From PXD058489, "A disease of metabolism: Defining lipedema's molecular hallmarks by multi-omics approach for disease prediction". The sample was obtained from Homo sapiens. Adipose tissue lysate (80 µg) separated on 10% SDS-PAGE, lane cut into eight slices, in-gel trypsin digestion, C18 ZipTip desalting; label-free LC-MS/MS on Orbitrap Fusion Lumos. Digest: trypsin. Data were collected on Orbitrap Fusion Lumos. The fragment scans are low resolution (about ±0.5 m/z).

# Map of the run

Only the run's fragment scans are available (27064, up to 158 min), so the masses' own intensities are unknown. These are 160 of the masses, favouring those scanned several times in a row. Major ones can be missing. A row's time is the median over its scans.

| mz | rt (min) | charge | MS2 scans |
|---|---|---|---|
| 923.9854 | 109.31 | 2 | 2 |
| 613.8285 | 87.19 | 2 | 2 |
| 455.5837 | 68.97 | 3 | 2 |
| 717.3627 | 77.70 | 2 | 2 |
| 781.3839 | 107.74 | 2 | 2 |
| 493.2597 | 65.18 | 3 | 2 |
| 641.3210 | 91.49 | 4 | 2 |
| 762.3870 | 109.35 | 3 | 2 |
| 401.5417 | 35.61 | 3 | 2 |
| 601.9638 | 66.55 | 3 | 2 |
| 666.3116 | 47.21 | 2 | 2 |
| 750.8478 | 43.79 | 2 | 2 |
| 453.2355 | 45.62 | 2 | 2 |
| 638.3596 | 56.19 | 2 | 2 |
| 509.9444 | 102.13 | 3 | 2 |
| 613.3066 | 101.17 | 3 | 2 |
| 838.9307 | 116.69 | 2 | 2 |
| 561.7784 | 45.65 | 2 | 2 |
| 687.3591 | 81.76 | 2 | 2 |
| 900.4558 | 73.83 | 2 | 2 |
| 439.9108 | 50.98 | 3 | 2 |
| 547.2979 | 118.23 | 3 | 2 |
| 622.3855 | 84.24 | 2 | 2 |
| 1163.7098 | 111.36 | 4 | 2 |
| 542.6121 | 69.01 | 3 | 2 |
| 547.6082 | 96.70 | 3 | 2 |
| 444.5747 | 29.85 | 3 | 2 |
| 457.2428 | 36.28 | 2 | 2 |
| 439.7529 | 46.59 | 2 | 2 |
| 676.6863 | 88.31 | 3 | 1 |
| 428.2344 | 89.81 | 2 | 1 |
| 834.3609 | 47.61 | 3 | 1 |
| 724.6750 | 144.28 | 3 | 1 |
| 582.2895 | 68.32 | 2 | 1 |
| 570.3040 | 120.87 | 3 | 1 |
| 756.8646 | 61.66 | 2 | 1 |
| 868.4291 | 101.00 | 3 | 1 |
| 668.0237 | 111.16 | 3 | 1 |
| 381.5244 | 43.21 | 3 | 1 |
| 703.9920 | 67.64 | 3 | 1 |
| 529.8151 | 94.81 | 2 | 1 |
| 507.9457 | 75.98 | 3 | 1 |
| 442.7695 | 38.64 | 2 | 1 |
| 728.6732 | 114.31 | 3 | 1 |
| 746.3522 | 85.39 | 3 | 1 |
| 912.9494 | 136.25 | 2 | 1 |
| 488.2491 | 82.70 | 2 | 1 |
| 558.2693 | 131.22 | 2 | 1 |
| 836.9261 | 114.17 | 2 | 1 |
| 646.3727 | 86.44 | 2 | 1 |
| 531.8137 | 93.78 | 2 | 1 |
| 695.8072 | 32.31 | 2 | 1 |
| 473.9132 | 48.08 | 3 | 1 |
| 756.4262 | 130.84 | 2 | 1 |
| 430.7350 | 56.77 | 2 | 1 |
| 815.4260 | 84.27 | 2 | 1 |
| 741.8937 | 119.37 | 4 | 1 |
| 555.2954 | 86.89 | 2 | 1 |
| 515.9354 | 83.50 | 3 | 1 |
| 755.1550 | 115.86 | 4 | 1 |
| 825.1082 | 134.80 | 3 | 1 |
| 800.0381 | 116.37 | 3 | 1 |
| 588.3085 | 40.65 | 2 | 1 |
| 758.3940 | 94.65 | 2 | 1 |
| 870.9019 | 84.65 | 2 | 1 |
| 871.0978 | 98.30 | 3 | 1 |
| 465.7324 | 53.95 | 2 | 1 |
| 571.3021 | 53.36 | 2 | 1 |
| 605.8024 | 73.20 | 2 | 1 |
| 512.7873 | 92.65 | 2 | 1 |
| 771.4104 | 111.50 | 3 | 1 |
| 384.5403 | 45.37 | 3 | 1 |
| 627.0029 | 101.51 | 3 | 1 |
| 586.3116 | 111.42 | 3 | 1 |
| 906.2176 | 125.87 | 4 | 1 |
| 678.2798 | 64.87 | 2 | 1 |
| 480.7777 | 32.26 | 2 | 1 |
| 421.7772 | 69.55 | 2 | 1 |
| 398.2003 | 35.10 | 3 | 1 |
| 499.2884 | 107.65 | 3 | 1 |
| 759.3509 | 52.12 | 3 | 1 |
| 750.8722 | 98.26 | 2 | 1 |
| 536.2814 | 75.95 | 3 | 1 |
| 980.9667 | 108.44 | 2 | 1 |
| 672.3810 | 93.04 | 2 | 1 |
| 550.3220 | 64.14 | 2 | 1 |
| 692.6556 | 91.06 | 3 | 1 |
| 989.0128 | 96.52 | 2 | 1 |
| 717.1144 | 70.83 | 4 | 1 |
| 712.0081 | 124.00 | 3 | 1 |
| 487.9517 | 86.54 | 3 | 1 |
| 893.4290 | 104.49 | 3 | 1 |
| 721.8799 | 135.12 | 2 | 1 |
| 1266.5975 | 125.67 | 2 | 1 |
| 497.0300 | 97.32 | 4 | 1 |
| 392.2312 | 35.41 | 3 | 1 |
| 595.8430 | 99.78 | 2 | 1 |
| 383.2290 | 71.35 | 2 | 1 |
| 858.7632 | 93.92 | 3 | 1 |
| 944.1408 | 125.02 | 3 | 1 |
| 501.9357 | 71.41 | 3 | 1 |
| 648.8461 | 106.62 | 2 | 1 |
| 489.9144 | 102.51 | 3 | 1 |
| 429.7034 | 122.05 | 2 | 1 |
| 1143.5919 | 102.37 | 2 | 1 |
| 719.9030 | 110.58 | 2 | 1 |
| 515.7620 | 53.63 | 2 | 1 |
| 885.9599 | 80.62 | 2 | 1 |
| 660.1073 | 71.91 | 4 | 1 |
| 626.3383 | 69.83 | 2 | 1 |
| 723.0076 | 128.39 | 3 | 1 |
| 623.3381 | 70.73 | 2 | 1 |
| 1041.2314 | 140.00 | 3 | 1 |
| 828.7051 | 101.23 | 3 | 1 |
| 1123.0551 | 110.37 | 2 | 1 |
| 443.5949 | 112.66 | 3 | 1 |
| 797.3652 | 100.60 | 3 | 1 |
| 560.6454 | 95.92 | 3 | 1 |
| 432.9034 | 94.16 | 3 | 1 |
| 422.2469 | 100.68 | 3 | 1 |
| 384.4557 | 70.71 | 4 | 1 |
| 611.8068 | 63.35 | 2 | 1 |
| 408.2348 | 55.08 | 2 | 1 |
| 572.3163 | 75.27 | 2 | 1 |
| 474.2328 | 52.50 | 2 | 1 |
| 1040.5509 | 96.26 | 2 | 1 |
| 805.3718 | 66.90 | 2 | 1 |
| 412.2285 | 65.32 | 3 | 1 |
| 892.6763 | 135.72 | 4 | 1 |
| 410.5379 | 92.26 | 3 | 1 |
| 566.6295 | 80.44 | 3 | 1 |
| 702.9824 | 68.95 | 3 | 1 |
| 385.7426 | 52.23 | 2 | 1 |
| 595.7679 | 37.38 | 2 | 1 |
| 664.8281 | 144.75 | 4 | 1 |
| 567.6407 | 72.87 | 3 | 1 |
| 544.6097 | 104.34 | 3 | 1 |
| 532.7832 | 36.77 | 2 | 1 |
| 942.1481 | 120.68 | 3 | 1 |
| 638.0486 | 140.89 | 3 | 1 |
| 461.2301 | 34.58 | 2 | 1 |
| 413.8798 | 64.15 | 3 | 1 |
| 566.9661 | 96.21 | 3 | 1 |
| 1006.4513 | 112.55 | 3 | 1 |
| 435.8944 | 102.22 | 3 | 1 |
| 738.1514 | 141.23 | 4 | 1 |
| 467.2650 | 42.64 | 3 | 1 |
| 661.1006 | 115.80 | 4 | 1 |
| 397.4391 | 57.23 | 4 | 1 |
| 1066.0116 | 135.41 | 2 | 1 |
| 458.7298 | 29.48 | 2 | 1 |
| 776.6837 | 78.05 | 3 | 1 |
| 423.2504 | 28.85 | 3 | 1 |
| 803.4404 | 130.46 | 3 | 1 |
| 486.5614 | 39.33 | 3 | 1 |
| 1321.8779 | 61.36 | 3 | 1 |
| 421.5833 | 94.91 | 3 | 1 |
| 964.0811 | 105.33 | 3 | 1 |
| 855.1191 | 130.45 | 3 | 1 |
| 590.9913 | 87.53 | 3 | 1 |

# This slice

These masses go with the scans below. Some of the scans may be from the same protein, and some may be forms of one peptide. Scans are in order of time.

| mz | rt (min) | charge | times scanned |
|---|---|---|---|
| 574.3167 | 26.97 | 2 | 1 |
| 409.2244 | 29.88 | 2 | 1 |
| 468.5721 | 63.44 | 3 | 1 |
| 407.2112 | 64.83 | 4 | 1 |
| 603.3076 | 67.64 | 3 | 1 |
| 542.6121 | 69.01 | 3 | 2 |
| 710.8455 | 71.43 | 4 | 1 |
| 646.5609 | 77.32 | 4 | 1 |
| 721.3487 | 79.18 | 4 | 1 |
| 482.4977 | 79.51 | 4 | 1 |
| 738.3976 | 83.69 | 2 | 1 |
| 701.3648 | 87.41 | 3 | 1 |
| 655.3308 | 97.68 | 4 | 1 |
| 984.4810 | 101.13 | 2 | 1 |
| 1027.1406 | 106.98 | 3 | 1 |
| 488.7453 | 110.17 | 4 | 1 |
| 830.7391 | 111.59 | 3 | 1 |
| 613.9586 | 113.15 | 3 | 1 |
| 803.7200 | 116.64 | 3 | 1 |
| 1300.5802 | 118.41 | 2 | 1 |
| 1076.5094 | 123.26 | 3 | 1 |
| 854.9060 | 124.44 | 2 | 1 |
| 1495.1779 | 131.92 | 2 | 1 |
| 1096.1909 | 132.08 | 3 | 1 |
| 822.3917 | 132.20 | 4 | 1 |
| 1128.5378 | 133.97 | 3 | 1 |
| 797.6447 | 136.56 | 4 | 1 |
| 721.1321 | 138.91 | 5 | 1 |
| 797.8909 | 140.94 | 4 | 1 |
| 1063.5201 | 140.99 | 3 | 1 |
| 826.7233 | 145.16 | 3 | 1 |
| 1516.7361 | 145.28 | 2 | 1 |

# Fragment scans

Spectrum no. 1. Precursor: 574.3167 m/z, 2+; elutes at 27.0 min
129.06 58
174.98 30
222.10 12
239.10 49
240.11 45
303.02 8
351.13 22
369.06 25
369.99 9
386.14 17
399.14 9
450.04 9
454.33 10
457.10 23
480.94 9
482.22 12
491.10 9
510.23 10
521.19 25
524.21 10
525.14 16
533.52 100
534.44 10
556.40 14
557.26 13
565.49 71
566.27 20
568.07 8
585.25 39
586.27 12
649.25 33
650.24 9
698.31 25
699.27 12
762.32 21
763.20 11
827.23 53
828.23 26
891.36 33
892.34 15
Best candidate: QKEIQAM(ox)KR
Chance of being right: 0.99
Source protein: Spectrin alpha chain, erythrocytic 1 (SPTA1, P02549)
Peak annotations:
ion	m/z
y1	174.98
b2-H2O	239.10
y2	303.02
b3-NH3	369.06
b3-NH3 isotope	369.99
b3	386.14
y3	450.04
b4-NH3	482.22
y8²⁺	510.23
y4	521.19
precursor-H2O²⁺	565.49
y5	649.25
y5 isotope	650.24
b6	698.31
b6 isotope	699.27
y6	762.32
y6 isotope	763.20
b7-H2O	827.23
b7-H2O isotope	828.23
y7	891.36
y7 isotope	892.34

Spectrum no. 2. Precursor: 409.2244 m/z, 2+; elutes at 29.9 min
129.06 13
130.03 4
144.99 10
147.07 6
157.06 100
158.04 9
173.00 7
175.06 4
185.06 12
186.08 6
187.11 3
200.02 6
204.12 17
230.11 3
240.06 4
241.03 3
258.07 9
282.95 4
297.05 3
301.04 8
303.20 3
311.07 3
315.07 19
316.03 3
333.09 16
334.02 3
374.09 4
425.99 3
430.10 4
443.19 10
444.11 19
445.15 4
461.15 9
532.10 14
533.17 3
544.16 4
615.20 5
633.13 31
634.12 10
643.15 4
Best candidate: AITAQEGK
Chance of being right: 0.99
Source protein: Spectrin alpha chain, erythrocytic 1 (SPTA1, P02549)
Peak annotations:
ion	m/z
y1-H2O	129.06
y1	147.07
a2	157.06
b2	185.06
y2	204.12
a3	258.07
y3-H2O	315.07
y3	333.09
y4-H2O	443.19
y4-NH3	444.11
y4-NH3 isotope	445.15
y4	461.15
y5	532.10
y5 isotope	533.17
y6-H2O	615.20
y6	633.13
y6 isotope	634.12

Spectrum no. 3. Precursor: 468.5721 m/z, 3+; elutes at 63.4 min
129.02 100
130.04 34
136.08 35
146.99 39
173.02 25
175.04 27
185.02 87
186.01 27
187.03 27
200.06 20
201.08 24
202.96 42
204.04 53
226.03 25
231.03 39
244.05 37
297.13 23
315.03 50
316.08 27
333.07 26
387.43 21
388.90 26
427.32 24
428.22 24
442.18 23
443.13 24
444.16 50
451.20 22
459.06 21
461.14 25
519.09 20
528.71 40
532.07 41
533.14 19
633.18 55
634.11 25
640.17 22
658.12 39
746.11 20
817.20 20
Against scan 2, the neutral mass is about 586.26 Da heavier. Shared peaks include that scan's y1, y2, y3, y4, y5 and y6.
Best candidate: DDLDKAITAQEGK
Chance of being right: 0.99
Source protein: Spectrin alpha chain, erythrocytic 1 (SPTA1, P02549)
Peak annotations:
ion	m/z
y1-H2O	129.02
y1	146.99
y2-NH3	187.03
a2	202.96
y2	204.04
b2 or y4²⁺	231.03
y3	333.07
y4-H2O	443.13
b4	459.06
y4	461.14
y5	532.07
y5 isotope	533.14
y6	633.18
y6 isotope	634.11
b6-H2O	640.17
b6	658.12
y8	817.20

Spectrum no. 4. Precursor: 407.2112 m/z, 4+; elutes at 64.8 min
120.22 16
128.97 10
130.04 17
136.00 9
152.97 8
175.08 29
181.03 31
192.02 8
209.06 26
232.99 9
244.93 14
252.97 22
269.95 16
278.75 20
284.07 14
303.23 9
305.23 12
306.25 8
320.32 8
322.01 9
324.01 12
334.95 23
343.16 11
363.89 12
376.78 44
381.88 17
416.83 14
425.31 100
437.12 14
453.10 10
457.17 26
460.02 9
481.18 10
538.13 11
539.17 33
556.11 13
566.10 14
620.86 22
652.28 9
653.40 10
Best candidate: LAHDEFPM(ox)LPQRR
Chance of being right: 0.99
Source protein: Spectrin alpha chain, erythrocytic 1 (SPTA1, P02549)
Peak annotations:
ion	m/z
y1	175.08
y4²⁺	278.75
b3	322.01
b4	437.12
y7²⁺	457.17
y4-H2O or a5	538.13
y4-NH3	539.17
y4	556.11
b5	566.10

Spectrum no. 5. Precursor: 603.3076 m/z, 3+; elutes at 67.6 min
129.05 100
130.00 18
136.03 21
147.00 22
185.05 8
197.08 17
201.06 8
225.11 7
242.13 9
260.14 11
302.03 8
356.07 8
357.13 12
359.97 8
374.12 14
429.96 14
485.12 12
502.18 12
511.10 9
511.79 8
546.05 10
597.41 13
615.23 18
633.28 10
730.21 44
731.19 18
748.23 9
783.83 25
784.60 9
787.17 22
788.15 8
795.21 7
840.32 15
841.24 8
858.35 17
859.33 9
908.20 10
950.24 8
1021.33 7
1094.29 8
Best candidate: KLADDEDYKDIQNLK
Chance of being right: 0.99
Source protein: Spectrin alpha chain, erythrocytic 1 (SPTA1, P02549)
Peak annotations:
ion	m/z
y1-H2O	129.05
imm. Y	136.03
y1	147.00
b2-NH3	225.11
b2	242.13
y2	260.14
y3-H2O	356.07
y3-NH3	357.13
y3	374.12
y7²⁺	429.96
y4-NH3	485.12
y4	502.18
y5	615.23
y10²⁺	633.28
y6	730.21
y6 isotope	731.19
y12²⁺	748.23
y13²⁺	783.83
b7	787.17
b7 isotope	788.15
y14²⁺	840.32
y7	858.35
y7 isotope	859.33
b8	950.24
y8	1021.33

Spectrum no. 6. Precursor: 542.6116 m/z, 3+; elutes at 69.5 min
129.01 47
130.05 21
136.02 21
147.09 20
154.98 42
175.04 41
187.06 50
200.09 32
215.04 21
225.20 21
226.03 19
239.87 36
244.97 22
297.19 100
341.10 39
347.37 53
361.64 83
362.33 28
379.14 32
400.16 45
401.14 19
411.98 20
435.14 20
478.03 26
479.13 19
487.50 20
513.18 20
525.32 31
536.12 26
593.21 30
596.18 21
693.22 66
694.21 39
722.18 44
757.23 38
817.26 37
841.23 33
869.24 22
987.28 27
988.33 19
Best candidate: RLAHDEFPM(ox)LPQR
Chance of being right: 0.99
Source protein: Spectrin alpha chain, erythrocytic 1 (SPTA1, P02549)
Peak annotations:
ion	m/z
a1	129.01
b2²⁺	136.02
y1	175.04
b4²⁺	239.87
b5²⁺	297.19
b3	341.10
b6²⁺	361.64
y6²⁺	379.14
y3	400.16
b7²⁺	435.14
b4	478.03
y4	513.18
b5	593.21
b6	722.18
y6	757.23
b7	869.24

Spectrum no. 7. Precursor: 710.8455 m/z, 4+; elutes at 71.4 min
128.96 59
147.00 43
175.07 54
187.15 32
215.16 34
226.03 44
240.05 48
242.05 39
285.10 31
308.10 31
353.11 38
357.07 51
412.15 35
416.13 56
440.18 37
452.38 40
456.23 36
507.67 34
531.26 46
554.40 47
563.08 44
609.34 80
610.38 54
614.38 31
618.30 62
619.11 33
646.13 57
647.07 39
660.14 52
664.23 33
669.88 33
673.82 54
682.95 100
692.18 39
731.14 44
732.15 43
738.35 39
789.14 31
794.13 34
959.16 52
Best candidate: QKGTQLHEAN(deam)QQLQFENNAEDLQR
Chance of being right: 0.30
Competing matches: Q(deam)KGTQLHEANQQLQFENNAEDLQR 0.15; QKGTQLHEANQ(deam)QLQFENNAEDLQR 0.15; QKGTQ(deam)LHEANQQLQFENNAEDLQR 0.10
The site of the modification is ambiguous.
Source protein: Spectrin alpha chain, erythrocytic 1 (SPTA1, P02549), if the peptide is right
Peak annotations, assuming the first:
ion	m/z
b2²⁺	128.96
y1	175.07
y3	416.13
y4	531.26
y5	660.14
b12²⁺	682.95
y6	731.14
y8	959.16

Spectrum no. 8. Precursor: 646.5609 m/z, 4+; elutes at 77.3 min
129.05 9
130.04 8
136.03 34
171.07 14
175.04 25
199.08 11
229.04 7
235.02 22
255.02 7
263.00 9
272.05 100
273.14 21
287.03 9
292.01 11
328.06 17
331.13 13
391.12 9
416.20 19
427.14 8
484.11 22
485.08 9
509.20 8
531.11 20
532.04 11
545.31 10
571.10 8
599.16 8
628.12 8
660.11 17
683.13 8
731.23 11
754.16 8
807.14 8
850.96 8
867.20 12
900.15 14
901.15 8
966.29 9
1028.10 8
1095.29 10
Best candidate: GTQLHEANQQLQFENNAEDLQR
Chance of being right: 0.90
Source protein: Spectrin alpha chain, erythrocytic 1 (SPTA1, P02549)
Peak annotations:
ion	m/z
y1	175.04
b3	287.03
y3	416.20
a5	509.20
y4	531.11
y5	660.11
y6	731.23
y14²⁺	867.20

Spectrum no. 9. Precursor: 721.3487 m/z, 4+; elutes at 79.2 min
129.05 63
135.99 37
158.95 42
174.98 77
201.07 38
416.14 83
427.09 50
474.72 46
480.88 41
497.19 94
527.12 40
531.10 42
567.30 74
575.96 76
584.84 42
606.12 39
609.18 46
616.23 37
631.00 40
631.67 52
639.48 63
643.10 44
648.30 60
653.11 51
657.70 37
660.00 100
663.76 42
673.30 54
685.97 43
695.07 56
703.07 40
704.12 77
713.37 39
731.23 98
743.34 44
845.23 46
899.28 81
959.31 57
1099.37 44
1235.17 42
Best candidate: none found

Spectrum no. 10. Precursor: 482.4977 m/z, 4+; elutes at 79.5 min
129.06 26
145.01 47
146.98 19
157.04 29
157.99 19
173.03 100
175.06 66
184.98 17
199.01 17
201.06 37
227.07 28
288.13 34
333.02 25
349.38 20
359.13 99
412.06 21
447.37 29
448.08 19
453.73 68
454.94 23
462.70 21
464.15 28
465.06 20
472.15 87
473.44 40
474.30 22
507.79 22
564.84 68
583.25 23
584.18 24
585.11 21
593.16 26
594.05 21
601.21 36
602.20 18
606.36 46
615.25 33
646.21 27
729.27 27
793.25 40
Best candidate: SLEDHRFENTPEIAIR
Chance of being right: 0.99
Source protein: Plexin-D1 (PLXND1, Q9Y4D7)
Peak annotations:
ion	m/z
y1-H2O	157.04
a2	173.03
y1	175.06
b2	201.06
y2	288.13
y3	359.13
y4	472.15
b8²⁺	507.79
b9²⁺	564.84
y5-H2O	583.25
y5	601.21
y5 isotope	602.20
b10-H2O²⁺	606.36
b10²⁺	615.25

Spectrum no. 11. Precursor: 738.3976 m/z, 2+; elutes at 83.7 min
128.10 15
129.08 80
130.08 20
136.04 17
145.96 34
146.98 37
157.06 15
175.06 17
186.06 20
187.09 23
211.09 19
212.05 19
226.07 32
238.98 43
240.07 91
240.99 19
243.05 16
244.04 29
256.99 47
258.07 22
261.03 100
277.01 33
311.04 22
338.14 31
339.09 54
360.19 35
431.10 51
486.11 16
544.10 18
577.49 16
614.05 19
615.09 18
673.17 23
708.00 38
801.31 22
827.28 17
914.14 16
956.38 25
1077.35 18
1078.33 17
Best candidate: no reliable match

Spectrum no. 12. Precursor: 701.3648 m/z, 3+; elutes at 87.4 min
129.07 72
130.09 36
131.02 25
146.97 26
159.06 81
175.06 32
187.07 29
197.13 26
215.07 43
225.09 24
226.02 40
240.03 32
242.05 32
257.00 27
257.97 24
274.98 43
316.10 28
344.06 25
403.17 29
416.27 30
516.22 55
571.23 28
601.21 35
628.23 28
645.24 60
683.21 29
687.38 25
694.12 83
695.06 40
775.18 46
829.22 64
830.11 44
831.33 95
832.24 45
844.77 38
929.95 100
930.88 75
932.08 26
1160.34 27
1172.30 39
Best candidate: KAENTGVELDDVWELQKK
Chance of being right: 0.99
Source protein: Spectrin alpha chain, erythrocytic 1 (SPTA1, P02549)
Peak annotations:
ion	m/z
y1-H2O	129.07
y1	146.97
imm. W	159.06
y2-H2O	257.00
y2	274.98
y3	403.17
y6²⁺	416.27
y4	516.22
b6	601.21
y5-NH3 or y10-H2O²⁺	628.23
y5	645.24
b7-NH3	683.21
b8	829.22
b8 isotope	830.11
y6	831.33
y6 isotope	832.24
y9	1160.34
b11	1172.30

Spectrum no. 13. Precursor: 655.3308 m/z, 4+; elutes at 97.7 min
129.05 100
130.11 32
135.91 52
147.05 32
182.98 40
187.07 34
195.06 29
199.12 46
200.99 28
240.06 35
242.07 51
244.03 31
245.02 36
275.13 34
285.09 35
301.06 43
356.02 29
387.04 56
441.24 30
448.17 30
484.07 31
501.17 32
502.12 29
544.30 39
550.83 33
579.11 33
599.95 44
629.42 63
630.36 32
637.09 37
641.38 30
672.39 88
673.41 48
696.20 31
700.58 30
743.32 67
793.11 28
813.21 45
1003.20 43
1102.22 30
Best candidate: not identified

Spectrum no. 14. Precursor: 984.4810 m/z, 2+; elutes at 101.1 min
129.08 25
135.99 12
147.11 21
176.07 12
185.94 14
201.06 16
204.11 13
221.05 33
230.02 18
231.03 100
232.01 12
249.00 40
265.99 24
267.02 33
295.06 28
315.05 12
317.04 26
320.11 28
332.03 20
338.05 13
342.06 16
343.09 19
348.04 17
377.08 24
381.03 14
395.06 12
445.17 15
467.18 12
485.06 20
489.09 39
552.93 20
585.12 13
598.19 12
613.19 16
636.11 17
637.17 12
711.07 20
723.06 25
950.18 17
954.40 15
Best candidate: KHEAFLLDLNSFGDSM(ox)K
Chance of being right: 0.90
Source protein: Spectrin alpha chain, erythrocytic 1 (SPTA1, P02549)
Peak annotations:
ion	m/z
y1-H2O	129.08
y1	147.11
b2-NH3	249.00
b2	265.99
b3-H2O	377.08
y3	381.03
b3	395.06
y5	552.93
a5	585.12
b5	613.19
b8	954.40

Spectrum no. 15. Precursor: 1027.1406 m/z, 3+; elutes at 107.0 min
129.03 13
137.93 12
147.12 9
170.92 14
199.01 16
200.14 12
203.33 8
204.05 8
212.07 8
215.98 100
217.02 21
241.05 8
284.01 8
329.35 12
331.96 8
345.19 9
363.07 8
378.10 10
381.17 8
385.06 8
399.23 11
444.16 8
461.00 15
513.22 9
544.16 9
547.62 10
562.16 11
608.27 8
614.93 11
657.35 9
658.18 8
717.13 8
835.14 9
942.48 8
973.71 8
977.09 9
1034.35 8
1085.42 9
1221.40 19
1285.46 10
Best candidate: no peptide assigned

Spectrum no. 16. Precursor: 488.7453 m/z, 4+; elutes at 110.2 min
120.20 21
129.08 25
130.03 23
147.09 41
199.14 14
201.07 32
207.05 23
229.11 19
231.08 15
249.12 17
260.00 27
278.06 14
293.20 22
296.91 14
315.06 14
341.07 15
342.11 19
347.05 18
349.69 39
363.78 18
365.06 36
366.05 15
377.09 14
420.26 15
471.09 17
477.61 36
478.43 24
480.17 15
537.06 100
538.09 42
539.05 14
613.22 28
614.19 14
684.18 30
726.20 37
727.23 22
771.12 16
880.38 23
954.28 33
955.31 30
Compared with scan 14, the neutral mass is about 16.00 Da lighter. Shared peaks include that scan's b5, b8 and y1. Moved by the same mass: scan 14's y3 to 365.06, y5 to 537.06.
Best candidate: KHEAFLLDLNSFGDSMK
Chance of being right: 0.99
Source protein: Spectrin alpha chain, erythrocytic 1 (SPTA1, P02549)
Peak annotations:
ion	m/z
imm. F	120.20
y1-H2O	129.08
y1	147.09
b2-NH3	249.12
y2-H2O	260.00
y2	278.06
y3-H2O	347.05
b6²⁺	363.78
y3	365.06
b3-H2O	377.09
b7²⁺	420.26
b8²⁺	477.61
y4	480.17
y5	537.06
y5 isotope	538.09
b5	613.22
b5 isotope	614.19
y6	684.18
b6	726.20
b6 isotope	727.23
y7	771.12
b8	954.28

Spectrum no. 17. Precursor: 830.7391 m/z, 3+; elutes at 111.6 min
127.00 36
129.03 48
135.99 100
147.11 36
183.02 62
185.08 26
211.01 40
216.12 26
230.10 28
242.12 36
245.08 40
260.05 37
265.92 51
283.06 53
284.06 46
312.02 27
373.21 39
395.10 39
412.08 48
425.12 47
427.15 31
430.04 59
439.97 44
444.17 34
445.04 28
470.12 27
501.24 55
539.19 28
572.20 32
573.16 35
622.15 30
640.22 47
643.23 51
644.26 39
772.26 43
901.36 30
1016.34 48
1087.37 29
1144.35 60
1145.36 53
Best candidate: EK(carb)EPIVDNTNYGADEEAAGALLK
Chance of being right: 0.90
Source protein: Spectrin alpha chain, erythrocytic 1 (SPTA1, P02549)
Peak annotations:
ion	m/z
y1-H2O	129.03
imm. Y	135.99
y1	147.11
y2	260.05
y3	373.21
b3-H2O	412.08
b3	430.04
y4	444.17
y5	501.24
y6	572.20
y12²⁺	573.16
b5-H2O	622.15
b5	640.22
y7	643.23
y8	772.26
y9	901.36
y10	1016.34
y11	1087.37
y12	1144.35
y12 isotope	1145.36

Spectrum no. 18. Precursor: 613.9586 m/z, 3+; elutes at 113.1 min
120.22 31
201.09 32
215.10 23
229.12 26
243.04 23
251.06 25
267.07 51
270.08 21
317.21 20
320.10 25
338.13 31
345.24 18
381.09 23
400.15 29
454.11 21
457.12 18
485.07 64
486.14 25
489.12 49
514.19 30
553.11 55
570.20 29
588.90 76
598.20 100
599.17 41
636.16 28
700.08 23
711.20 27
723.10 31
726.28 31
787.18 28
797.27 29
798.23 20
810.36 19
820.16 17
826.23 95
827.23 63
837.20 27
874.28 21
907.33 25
Compared with scan 14, this peptide measures about 128.09 Da lighter. Shared peaks include scan 14's y3 and y5. Shifted by that mass: scan 14's b3 to 267.07 (b2 here), b5 to 485.07 (b4 here), b8 to 826.23 (b7 here).
Best candidate: HEAFLLDLNSFGDSM(ox)K
Chance of being right: 0.99
Source protein: Spectrin alpha chain, erythrocytic 1 (SPTA1, P02549)
Peak annotations:
ion	m/z
b4²⁺	243.04
b2	267.07
b3-H2O	320.10
b3	338.13
y3	381.09
a4	457.12
b4	485.07
b4 isotope	486.14
y5	553.11
a5	570.20
b5	598.20
b5 isotope	599.17
y6	700.08
b6	711.20
y7	787.18
b7	826.23
b7 isotope	827.23

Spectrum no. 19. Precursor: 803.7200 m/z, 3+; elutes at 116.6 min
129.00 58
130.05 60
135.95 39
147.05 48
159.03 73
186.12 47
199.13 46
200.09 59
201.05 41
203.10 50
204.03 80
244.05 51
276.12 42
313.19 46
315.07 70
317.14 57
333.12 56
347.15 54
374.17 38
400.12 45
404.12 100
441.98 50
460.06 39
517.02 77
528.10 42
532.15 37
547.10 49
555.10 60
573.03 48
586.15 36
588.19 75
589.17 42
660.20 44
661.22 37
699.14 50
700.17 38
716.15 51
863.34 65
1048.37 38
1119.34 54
Best candidate: ESENIKSSDEIENAFQALAEGK
Chance of being right: 0.99
Source protein: Spectrin alpha chain, erythrocytic 1 (SPTA1, P02549)
Peak annotations:
ion	m/z
y1-H2O	129.00
y1	147.05
y2	204.03
y3	333.12
y4	404.12
b4	460.06
b5-H2O	555.10
y6	588.19
y7	716.15
y8	863.34
y10	1048.37
b10	1119.34

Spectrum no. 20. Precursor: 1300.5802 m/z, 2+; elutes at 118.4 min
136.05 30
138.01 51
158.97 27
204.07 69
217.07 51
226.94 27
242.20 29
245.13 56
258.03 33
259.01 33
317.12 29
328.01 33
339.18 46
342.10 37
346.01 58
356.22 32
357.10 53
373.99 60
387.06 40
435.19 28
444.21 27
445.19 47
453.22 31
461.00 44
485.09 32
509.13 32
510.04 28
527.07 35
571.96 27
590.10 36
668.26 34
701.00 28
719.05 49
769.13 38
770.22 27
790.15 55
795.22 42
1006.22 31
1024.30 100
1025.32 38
Best candidate: DTEDEEAWIQETEPSATSTYLGK
Chance of being right: 0.99
Source protein: Spectrin alpha chain, erythrocytic 1 (SPTA1, P02549)
Peak annotations:
ion	m/z
imm. Y	136.05
imm. W	158.97
y2	204.07
b2	217.07
y3	317.12
b3-H2O	328.01
b3	346.01
b4	461.00
b5-H2O	571.96
b5	590.10
y6	668.26
b6-H2O	701.00
b6	719.05
b7	790.15
y10	1024.30
y10 isotope	1025.32

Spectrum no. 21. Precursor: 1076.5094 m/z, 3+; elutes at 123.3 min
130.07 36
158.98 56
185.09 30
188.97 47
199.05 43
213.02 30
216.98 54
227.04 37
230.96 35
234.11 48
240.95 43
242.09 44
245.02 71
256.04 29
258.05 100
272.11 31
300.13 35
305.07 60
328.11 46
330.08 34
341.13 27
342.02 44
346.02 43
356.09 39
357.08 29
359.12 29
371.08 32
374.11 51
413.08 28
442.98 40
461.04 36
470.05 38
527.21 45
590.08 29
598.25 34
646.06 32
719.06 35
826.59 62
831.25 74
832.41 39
Compared with scan 20, the neutral mass is about 627.36 Da heavier. Shared peaks include that scan's b2, b3, b4, b5 and b6. Moved by the same mass: scan 20's y2 to 831.25 (y8 here).
Best candidate: DTEDEEAWIQETEPSATSTYLGKDLIASK
Chance of being right: 0.90
Source protein: Spectrin alpha chain, erythrocytic 1 (SPTA1, P02549)
Peak annotations:
ion	m/z
imm. W	158.98
a2	188.97
b2	216.98
y2	234.11
y3	305.07
b3	346.02
b4	461.04
b5	590.08
b6	719.06
y16²⁺	826.59
y8	831.25
y8 isotope	832.41

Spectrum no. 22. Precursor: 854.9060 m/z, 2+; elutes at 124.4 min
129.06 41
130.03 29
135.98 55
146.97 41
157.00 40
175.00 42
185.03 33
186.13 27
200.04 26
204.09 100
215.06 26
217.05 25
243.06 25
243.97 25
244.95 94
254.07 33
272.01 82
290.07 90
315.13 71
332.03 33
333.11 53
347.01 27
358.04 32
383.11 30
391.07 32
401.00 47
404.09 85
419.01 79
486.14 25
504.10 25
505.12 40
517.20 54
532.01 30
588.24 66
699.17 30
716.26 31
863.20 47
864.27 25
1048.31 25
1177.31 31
Relative to scan 19, the neutral mass is about 700.34 Da lighter. Shared peaks include scan 19's y2, y3, y4, y6, y7, y8 and y10. Shifted by that mass: scan 19's b10 to 419.01 (b4 here).
Best candidate: SSDEIENAFQALAEGK
Chance of being right: 0.99
Source protein: Spectrin alpha chain, erythrocytic 1 (SPTA1, P02549)
Peak annotations:
ion	m/z
y1-H2O	129.06
y1 or a2	146.97
b2-H2O	157.00
b2	175.00
y2	204.09
b3-H2O	272.01
b3	290.07
y3	333.11
a4	391.07
b4-H2O	401.00
y4	404.09
b4	419.01
a5	504.10
y5	517.20
b5	532.01
y6	588.24
y7-NH3	699.17
y7	716.26
y8	863.20
y8 isotope	864.27
y10	1048.31
y11	1177.31

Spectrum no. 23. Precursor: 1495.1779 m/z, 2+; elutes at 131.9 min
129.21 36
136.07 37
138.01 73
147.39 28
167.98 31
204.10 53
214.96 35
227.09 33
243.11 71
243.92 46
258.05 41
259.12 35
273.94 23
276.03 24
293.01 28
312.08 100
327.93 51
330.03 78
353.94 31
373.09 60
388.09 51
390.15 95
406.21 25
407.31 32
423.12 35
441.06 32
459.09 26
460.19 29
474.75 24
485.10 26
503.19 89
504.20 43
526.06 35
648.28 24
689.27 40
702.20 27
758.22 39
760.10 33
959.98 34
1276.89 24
Best candidate: LEESLEYLQFM(ox)QNAEEEEAWINEK via the M+1 peak
Chance of being right: 0.90
Source protein: Spectrin alpha chain, erythrocytic 1 (SPTA1, P02549)
Peak annotations:
ion	m/z
imm. Y	136.07
a2	214.96
b2	243.11
y2	276.03
y3	390.15
b4-H2O	441.06
b4	459.09
y4	503.19
y5	689.27

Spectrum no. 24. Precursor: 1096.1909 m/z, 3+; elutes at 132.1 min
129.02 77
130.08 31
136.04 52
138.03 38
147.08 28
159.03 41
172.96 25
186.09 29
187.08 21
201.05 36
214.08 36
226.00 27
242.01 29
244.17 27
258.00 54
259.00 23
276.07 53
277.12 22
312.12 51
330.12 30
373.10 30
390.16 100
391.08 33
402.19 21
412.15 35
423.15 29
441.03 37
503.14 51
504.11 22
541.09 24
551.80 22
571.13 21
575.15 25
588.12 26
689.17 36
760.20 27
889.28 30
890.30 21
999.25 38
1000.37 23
Best candidate: GLKLEESLEYLQFM(ox)QNAEEEEAWINEK
Chance of being right: 0.90
Source protein: Spectrin alpha chain, erythrocytic 1 (SPTA1, P02549)
Peak annotations:
ion	m/z
y1-H2O	129.02
imm. Y	136.04
y1	147.08
imm. W	159.03
y2	276.07
y3	390.16
y3 isotope	391.08
b4	412.15
y4	503.14
y4 isotope	504.11
b5	541.09
y5	689.17
y6	760.20
y7	889.28
y7 isotope	890.30
b9	999.25
b9 isotope	1000.37

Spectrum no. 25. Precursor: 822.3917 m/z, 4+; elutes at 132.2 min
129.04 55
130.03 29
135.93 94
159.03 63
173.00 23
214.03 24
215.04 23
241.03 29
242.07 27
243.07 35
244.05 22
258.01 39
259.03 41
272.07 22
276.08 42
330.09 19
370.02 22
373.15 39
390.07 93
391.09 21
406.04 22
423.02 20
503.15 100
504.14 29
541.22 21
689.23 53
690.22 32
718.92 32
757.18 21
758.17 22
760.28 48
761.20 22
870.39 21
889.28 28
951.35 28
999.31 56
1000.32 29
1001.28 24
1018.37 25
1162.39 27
Same neutral mass as scan 24, at another charge and at about the same time. The peaks in common include scan 24's b5, b9, y2, y3, y4, y5, y6 and y7.
Best candidate: GLKLEESLEYLQFM(ox)QNAEEEEAWINEK
Chance of being right: 0.90
Source protein: Spectrin alpha chain, erythrocytic 1 (SPTA1, P02549)
Peak annotations:
ion	m/z
y1-H2O	129.04
imm. Y	135.93
imm. W	159.03
y2-H2O	258.01
y2-NH3	259.03
y2	276.08
y3	390.07
y3 isotope	391.09
y4	503.15
y4 isotope	504.14
b5	541.22
y5	689.23
b7	757.18
y6	760.28
y6 isotope	761.20
b8	870.39
y7	889.28
b9	999.31
y8	1018.37
b10	1162.39

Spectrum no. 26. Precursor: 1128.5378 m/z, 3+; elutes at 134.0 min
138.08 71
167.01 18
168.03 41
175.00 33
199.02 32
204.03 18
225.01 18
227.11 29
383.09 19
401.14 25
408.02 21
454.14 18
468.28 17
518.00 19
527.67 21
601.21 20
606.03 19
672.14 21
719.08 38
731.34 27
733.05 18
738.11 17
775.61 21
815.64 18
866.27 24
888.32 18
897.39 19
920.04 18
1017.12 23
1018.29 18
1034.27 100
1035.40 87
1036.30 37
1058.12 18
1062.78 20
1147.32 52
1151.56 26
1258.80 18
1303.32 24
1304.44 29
Best candidate: KM(ox)ELSQPEVSEDFEEDGLGVLPAFTSNLER via the M+1 peak
Chance of being right: 0.90
Source protein: Protein mono-ADP-ribosyltransferase PARP4 (PARP4, Q9UKK3)
Peak annotations:
ion	m/z
y1	175.00
b4	518.00
y5-NH3	601.21
y6	719.08
b6	733.05
y7	866.27
y9	1034.27
b9	1058.12
y10	1147.32
b23²⁺	1258.80
y12	1303.32

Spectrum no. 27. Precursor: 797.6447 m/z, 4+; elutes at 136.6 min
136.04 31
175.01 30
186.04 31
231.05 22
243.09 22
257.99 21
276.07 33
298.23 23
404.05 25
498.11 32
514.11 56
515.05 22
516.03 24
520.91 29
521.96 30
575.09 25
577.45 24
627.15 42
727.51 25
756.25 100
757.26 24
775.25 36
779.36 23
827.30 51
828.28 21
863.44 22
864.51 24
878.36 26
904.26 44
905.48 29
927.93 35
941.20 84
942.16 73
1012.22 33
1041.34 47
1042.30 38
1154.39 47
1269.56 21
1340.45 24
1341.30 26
Best candidate: RQNDLEANVQFQQYLADLHEAETWIR
Chance of being right: 0.99
Source protein: Spectrin alpha chain, erythrocytic 1 (SPTA1, P02549)
Peak annotations:
ion	m/z
imm. Y	136.04
y1	175.01
b4²⁺	257.99
b4	514.11
b4 isotope	515.05
b9²⁺ or y8²⁺	520.91
y4	575.09
b5	627.15
y12²⁺	727.51
b6	756.25
y6	775.25
b7	827.30
b7 isotope	828.28
y7	904.26
y15-H2O²⁺	927.93
b8	941.20
y8	1041.34
y8 isotope	1042.30
y9	1154.39
y10	1269.56
y11	1340.45

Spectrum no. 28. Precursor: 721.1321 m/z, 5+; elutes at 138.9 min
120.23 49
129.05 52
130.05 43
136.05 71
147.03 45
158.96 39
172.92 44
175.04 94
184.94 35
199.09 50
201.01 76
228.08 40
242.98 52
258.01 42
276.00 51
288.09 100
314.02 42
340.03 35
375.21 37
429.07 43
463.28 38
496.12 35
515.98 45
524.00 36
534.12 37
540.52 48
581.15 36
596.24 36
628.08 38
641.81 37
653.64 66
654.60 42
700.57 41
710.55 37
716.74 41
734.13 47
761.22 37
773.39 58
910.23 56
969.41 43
Best candidate: ADM(ox)EAEAPTFQALEDFSAELIDSGHHASPEIEK
Chance of being right: 0.90
Source protein: Spectrin alpha chain, erythrocytic 1 (SPTA1, P02549)
Peak annotations:
ion	m/z
y1	147.03
a2	158.96
y2	276.00
b5	534.12
b7	734.13
y7	773.39
y8 or y17²⁺	910.23

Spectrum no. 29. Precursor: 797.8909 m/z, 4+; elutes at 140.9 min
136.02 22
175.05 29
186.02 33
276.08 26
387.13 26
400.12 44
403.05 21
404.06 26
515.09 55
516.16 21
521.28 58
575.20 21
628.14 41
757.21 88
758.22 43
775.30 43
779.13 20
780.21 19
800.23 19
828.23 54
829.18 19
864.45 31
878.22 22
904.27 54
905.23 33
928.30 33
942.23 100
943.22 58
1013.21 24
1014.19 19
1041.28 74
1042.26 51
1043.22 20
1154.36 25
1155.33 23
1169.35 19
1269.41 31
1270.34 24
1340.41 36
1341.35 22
Against scan 27, the neutral mass is about 0.98 Da heavier. Recurring here: that scan's y1, y4, y6, y7, y9, y10 and y11.
Best candidate: RQN(deam)DLEANVQFQQYLADLHEAETWIR
Chance of being right: 0.85
Competing matches: RQ(deam)NDLEANVQFQQYLADLHEAETWIR 0.15
The site of the modification is ambiguous.
Source protein: Spectrin alpha chain, erythrocytic 1 (SPTA1, P02549)
Peak annotations, assuming the first:
ion	m/z
imm. Y	136.02
y1	175.05
b3	400.12
b4	515.09
b4 isotope	516.16
b9²⁺ or y8²⁺	521.28
y4	575.20
b5	628.14
b6	757.21
b6 isotope	758.22
y6	775.30
b7	828.23
b7 isotope	829.18
y7	904.27
y7 isotope	905.23
b8	942.23
b8 isotope	943.22
b9 or y8	1041.28
y9	1154.36
b10	1169.35
y10	1269.41
y10 isotope	1270.34
y11	1340.41
y11 isotope	1341.35

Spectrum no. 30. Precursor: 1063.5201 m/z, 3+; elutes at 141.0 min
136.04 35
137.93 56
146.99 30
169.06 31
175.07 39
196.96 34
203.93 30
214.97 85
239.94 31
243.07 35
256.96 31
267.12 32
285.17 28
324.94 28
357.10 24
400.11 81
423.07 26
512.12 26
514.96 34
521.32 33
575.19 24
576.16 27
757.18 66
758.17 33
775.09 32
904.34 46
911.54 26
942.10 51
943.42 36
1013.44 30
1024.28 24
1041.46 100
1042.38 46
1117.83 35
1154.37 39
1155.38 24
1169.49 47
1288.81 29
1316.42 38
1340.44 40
Same neutral mass as scan 29, at another charge and at about the same time. The peaks in common include scan 29's b8, b10, y1, y4, y6, y7, y9 and y11.
Best candidate: RQN(deam)DLEANVQFQQYLADLHEAETWIR
Chance of being right: 0.90
Competing matches: RQ(deam)NDLEANVQFQQYLADLHEAETWIR 0.05
The site of the modification is ambiguous.
Source protein: Spectrin alpha chain, erythrocytic 1 (SPTA1, P02549)
Peak annotations, assuming the first:
ion	m/z
imm. Y	136.04
y1	175.07
a2	256.96
b2	285.17
b3	400.11
b9-H2O²⁺ or y8-H2O²⁺	512.12
b4	514.96
b9²⁺ or y8²⁺	521.32
y4	575.19
b10-H2O²⁺ or y14-H2O³⁺	576.16
b6	757.18
b6 isotope	758.17
y6	775.09
y7	904.34
b8	942.10
b9-NH3 or y8-NH3	1024.28
y8 or b9	1041.46
y9	1154.37
y9 isotope	1155.38
b10	1169.49
b11	1316.42
y11	1340.44

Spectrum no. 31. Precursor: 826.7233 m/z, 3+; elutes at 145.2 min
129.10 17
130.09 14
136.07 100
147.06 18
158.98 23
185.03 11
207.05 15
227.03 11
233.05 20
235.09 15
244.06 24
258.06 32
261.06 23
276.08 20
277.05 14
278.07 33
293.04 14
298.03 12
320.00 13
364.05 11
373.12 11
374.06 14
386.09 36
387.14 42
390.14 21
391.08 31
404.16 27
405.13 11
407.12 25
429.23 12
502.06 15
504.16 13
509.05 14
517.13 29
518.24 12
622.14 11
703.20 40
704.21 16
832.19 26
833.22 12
Best candidate: YNEFLLAYEAGDM(ox)LEWIQEK
Chance of being right: 0.90
Source protein: Spectrin alpha chain, erythrocytic 1 (SPTA1, P02549)
Peak annotations:
ion	m/z
imm. Y	136.07
y1	147.06
imm. W	158.98
y2-H2O	258.06
b2-NH3	261.06
y2	276.08
b2	278.07
y3-NH3	387.14
y3	404.16
b3	407.12
y4	517.13
y4 isotope	518.24
y5	703.20
y5 isotope	704.21

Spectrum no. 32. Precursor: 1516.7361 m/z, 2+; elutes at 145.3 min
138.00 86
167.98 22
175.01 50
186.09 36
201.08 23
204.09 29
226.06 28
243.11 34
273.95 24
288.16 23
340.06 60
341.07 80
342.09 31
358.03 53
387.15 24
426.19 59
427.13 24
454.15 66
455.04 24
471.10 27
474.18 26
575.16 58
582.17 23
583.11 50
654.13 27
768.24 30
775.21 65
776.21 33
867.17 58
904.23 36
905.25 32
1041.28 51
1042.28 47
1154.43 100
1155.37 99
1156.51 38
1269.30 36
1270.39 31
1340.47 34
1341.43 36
Best candidate: QNDLEANVQFQQYLADLHEAETWIR via the M+1 peak
Chance of being right: 0.98
Source protein: Spectrin alpha chain, erythrocytic 1 (SPTA1, P02549)
Peak annotations:
ion	m/z
y1	175.01
b2-NH3	226.06
b2	243.11
y2	288.16
b3-H2O	340.06
b3	358.03
b4	471.10
y3	474.18
y4	575.16
b5-H2O	582.17
b5-NH3	583.11
b6-NH3	654.13
b7-NH3	768.24
y6	775.21
y6 isotope	776.21
b8-NH3	867.17
y7	904.23
y8	1041.28
y9	1154.43
y10 or b11-H2O	1269.30
y11	1340.47

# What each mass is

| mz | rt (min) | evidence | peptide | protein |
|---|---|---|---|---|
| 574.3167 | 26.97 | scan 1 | QKEIQAM(ox)KR | SPTA1 |
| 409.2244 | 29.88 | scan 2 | AITAQEGK | SPTA1 |
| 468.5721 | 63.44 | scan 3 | DDLDKAITAQEGK | SPTA1 |
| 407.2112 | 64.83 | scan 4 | LAHDEFPM(ox)LPQRR | SPTA1 |
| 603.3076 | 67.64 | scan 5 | KLADDEDYKDIQNLK | SPTA1 |
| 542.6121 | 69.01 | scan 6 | RLAHDEFPM(ox)LPQR | SPTA1 |
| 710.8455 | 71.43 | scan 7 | QKGTQLHEAN(deam)QQLQFENNAEDLQR (only a guess) | SPTA1, if the peptide is right |
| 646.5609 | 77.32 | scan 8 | GTQLHEANQQLQFENNAEDLQR | SPTA1 |
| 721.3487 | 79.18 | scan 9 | not assigned | - |
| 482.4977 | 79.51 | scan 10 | SLEDHRFENTPEIAIR | PLXND1 |
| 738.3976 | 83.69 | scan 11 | not assigned | - |
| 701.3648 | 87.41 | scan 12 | KAENTGVELDDVWELQKK | SPTA1 |
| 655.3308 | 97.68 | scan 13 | not assigned | - |
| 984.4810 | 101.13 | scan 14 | KHEAFLLDLNSFGDSM(ox)K | SPTA1 |
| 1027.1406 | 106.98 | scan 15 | not assigned | - |
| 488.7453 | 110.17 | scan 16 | KHEAFLLDLNSFGDSMK | SPTA1 |
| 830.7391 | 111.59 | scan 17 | EK(carb)EPIVDNTNYGADEEAAGALLK | SPTA1 |
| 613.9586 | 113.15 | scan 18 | HEAFLLDLNSFGDSM(ox)K | SPTA1 |
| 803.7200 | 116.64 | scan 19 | ESENIKSSDEIENAFQALAEGK | SPTA1 |
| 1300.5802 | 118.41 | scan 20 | DTEDEEAWIQETEPSATSTYLGK | SPTA1 |
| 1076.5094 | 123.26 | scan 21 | DTEDEEAWIQETEPSATSTYLGKDLIASK | SPTA1 |
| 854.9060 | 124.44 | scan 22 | SSDEIENAFQALAEGK | SPTA1 |
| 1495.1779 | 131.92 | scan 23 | LEESLEYLQFM(ox)QNAEEEEAWINEK via the M+1 peak | SPTA1 |
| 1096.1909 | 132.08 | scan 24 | GLKLEESLEYLQFM(ox)QNAEEEEAWINEK | SPTA1 |
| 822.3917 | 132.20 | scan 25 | GLKLEESLEYLQFM(ox)QNAEEEEAWINEK | SPTA1 |
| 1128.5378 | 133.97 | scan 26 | KM(ox)ELSQPEVSEDFEEDGLGVLPAFTSNLER via the M+1 peak | PARP4 |
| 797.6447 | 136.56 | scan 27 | RQNDLEANVQFQQYLADLHEAETWIR | SPTA1 |
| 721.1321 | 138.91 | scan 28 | ADM(ox)EAEAPTFQALEDFSAELIDSGHHASPEIEK | SPTA1 |
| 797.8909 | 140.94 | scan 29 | RQN(deam)DLEANVQFQQYLADLHEAETWIR (site uncertain) | SPTA1 |
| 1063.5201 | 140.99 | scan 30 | RQN(deam)DLEANVQFQQYLADLHEAETWIR (site uncertain) | SPTA1 |
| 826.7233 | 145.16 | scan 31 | YNEFLLAYEAGDM(ox)LEWIQEK | SPTA1 |
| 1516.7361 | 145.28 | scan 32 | QNDLEANVQFQQYLADLHEAETWIR via the M+1 peak | SPTA1 |

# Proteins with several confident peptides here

- Scans 1, 2, 3, 4, 5, 6, 8, 12, 14, 16, 17, 18, 19, 20, 21, 22, 23, 24, 25, 27, 28, 29, 30, 31 and 32: 21 peptides of Spectrin alpha chain, erythrocytic 1 (SPTA1, P02549). These scans cover residues 603-617, 680-701, 801-829, 891-956, 1033-1046, 1082-1119, 1336-1368, 1437-1449, 1812-1838, 2203-2211 and 2347-2368 of its 2419 residues. Scan 7 may belong here too.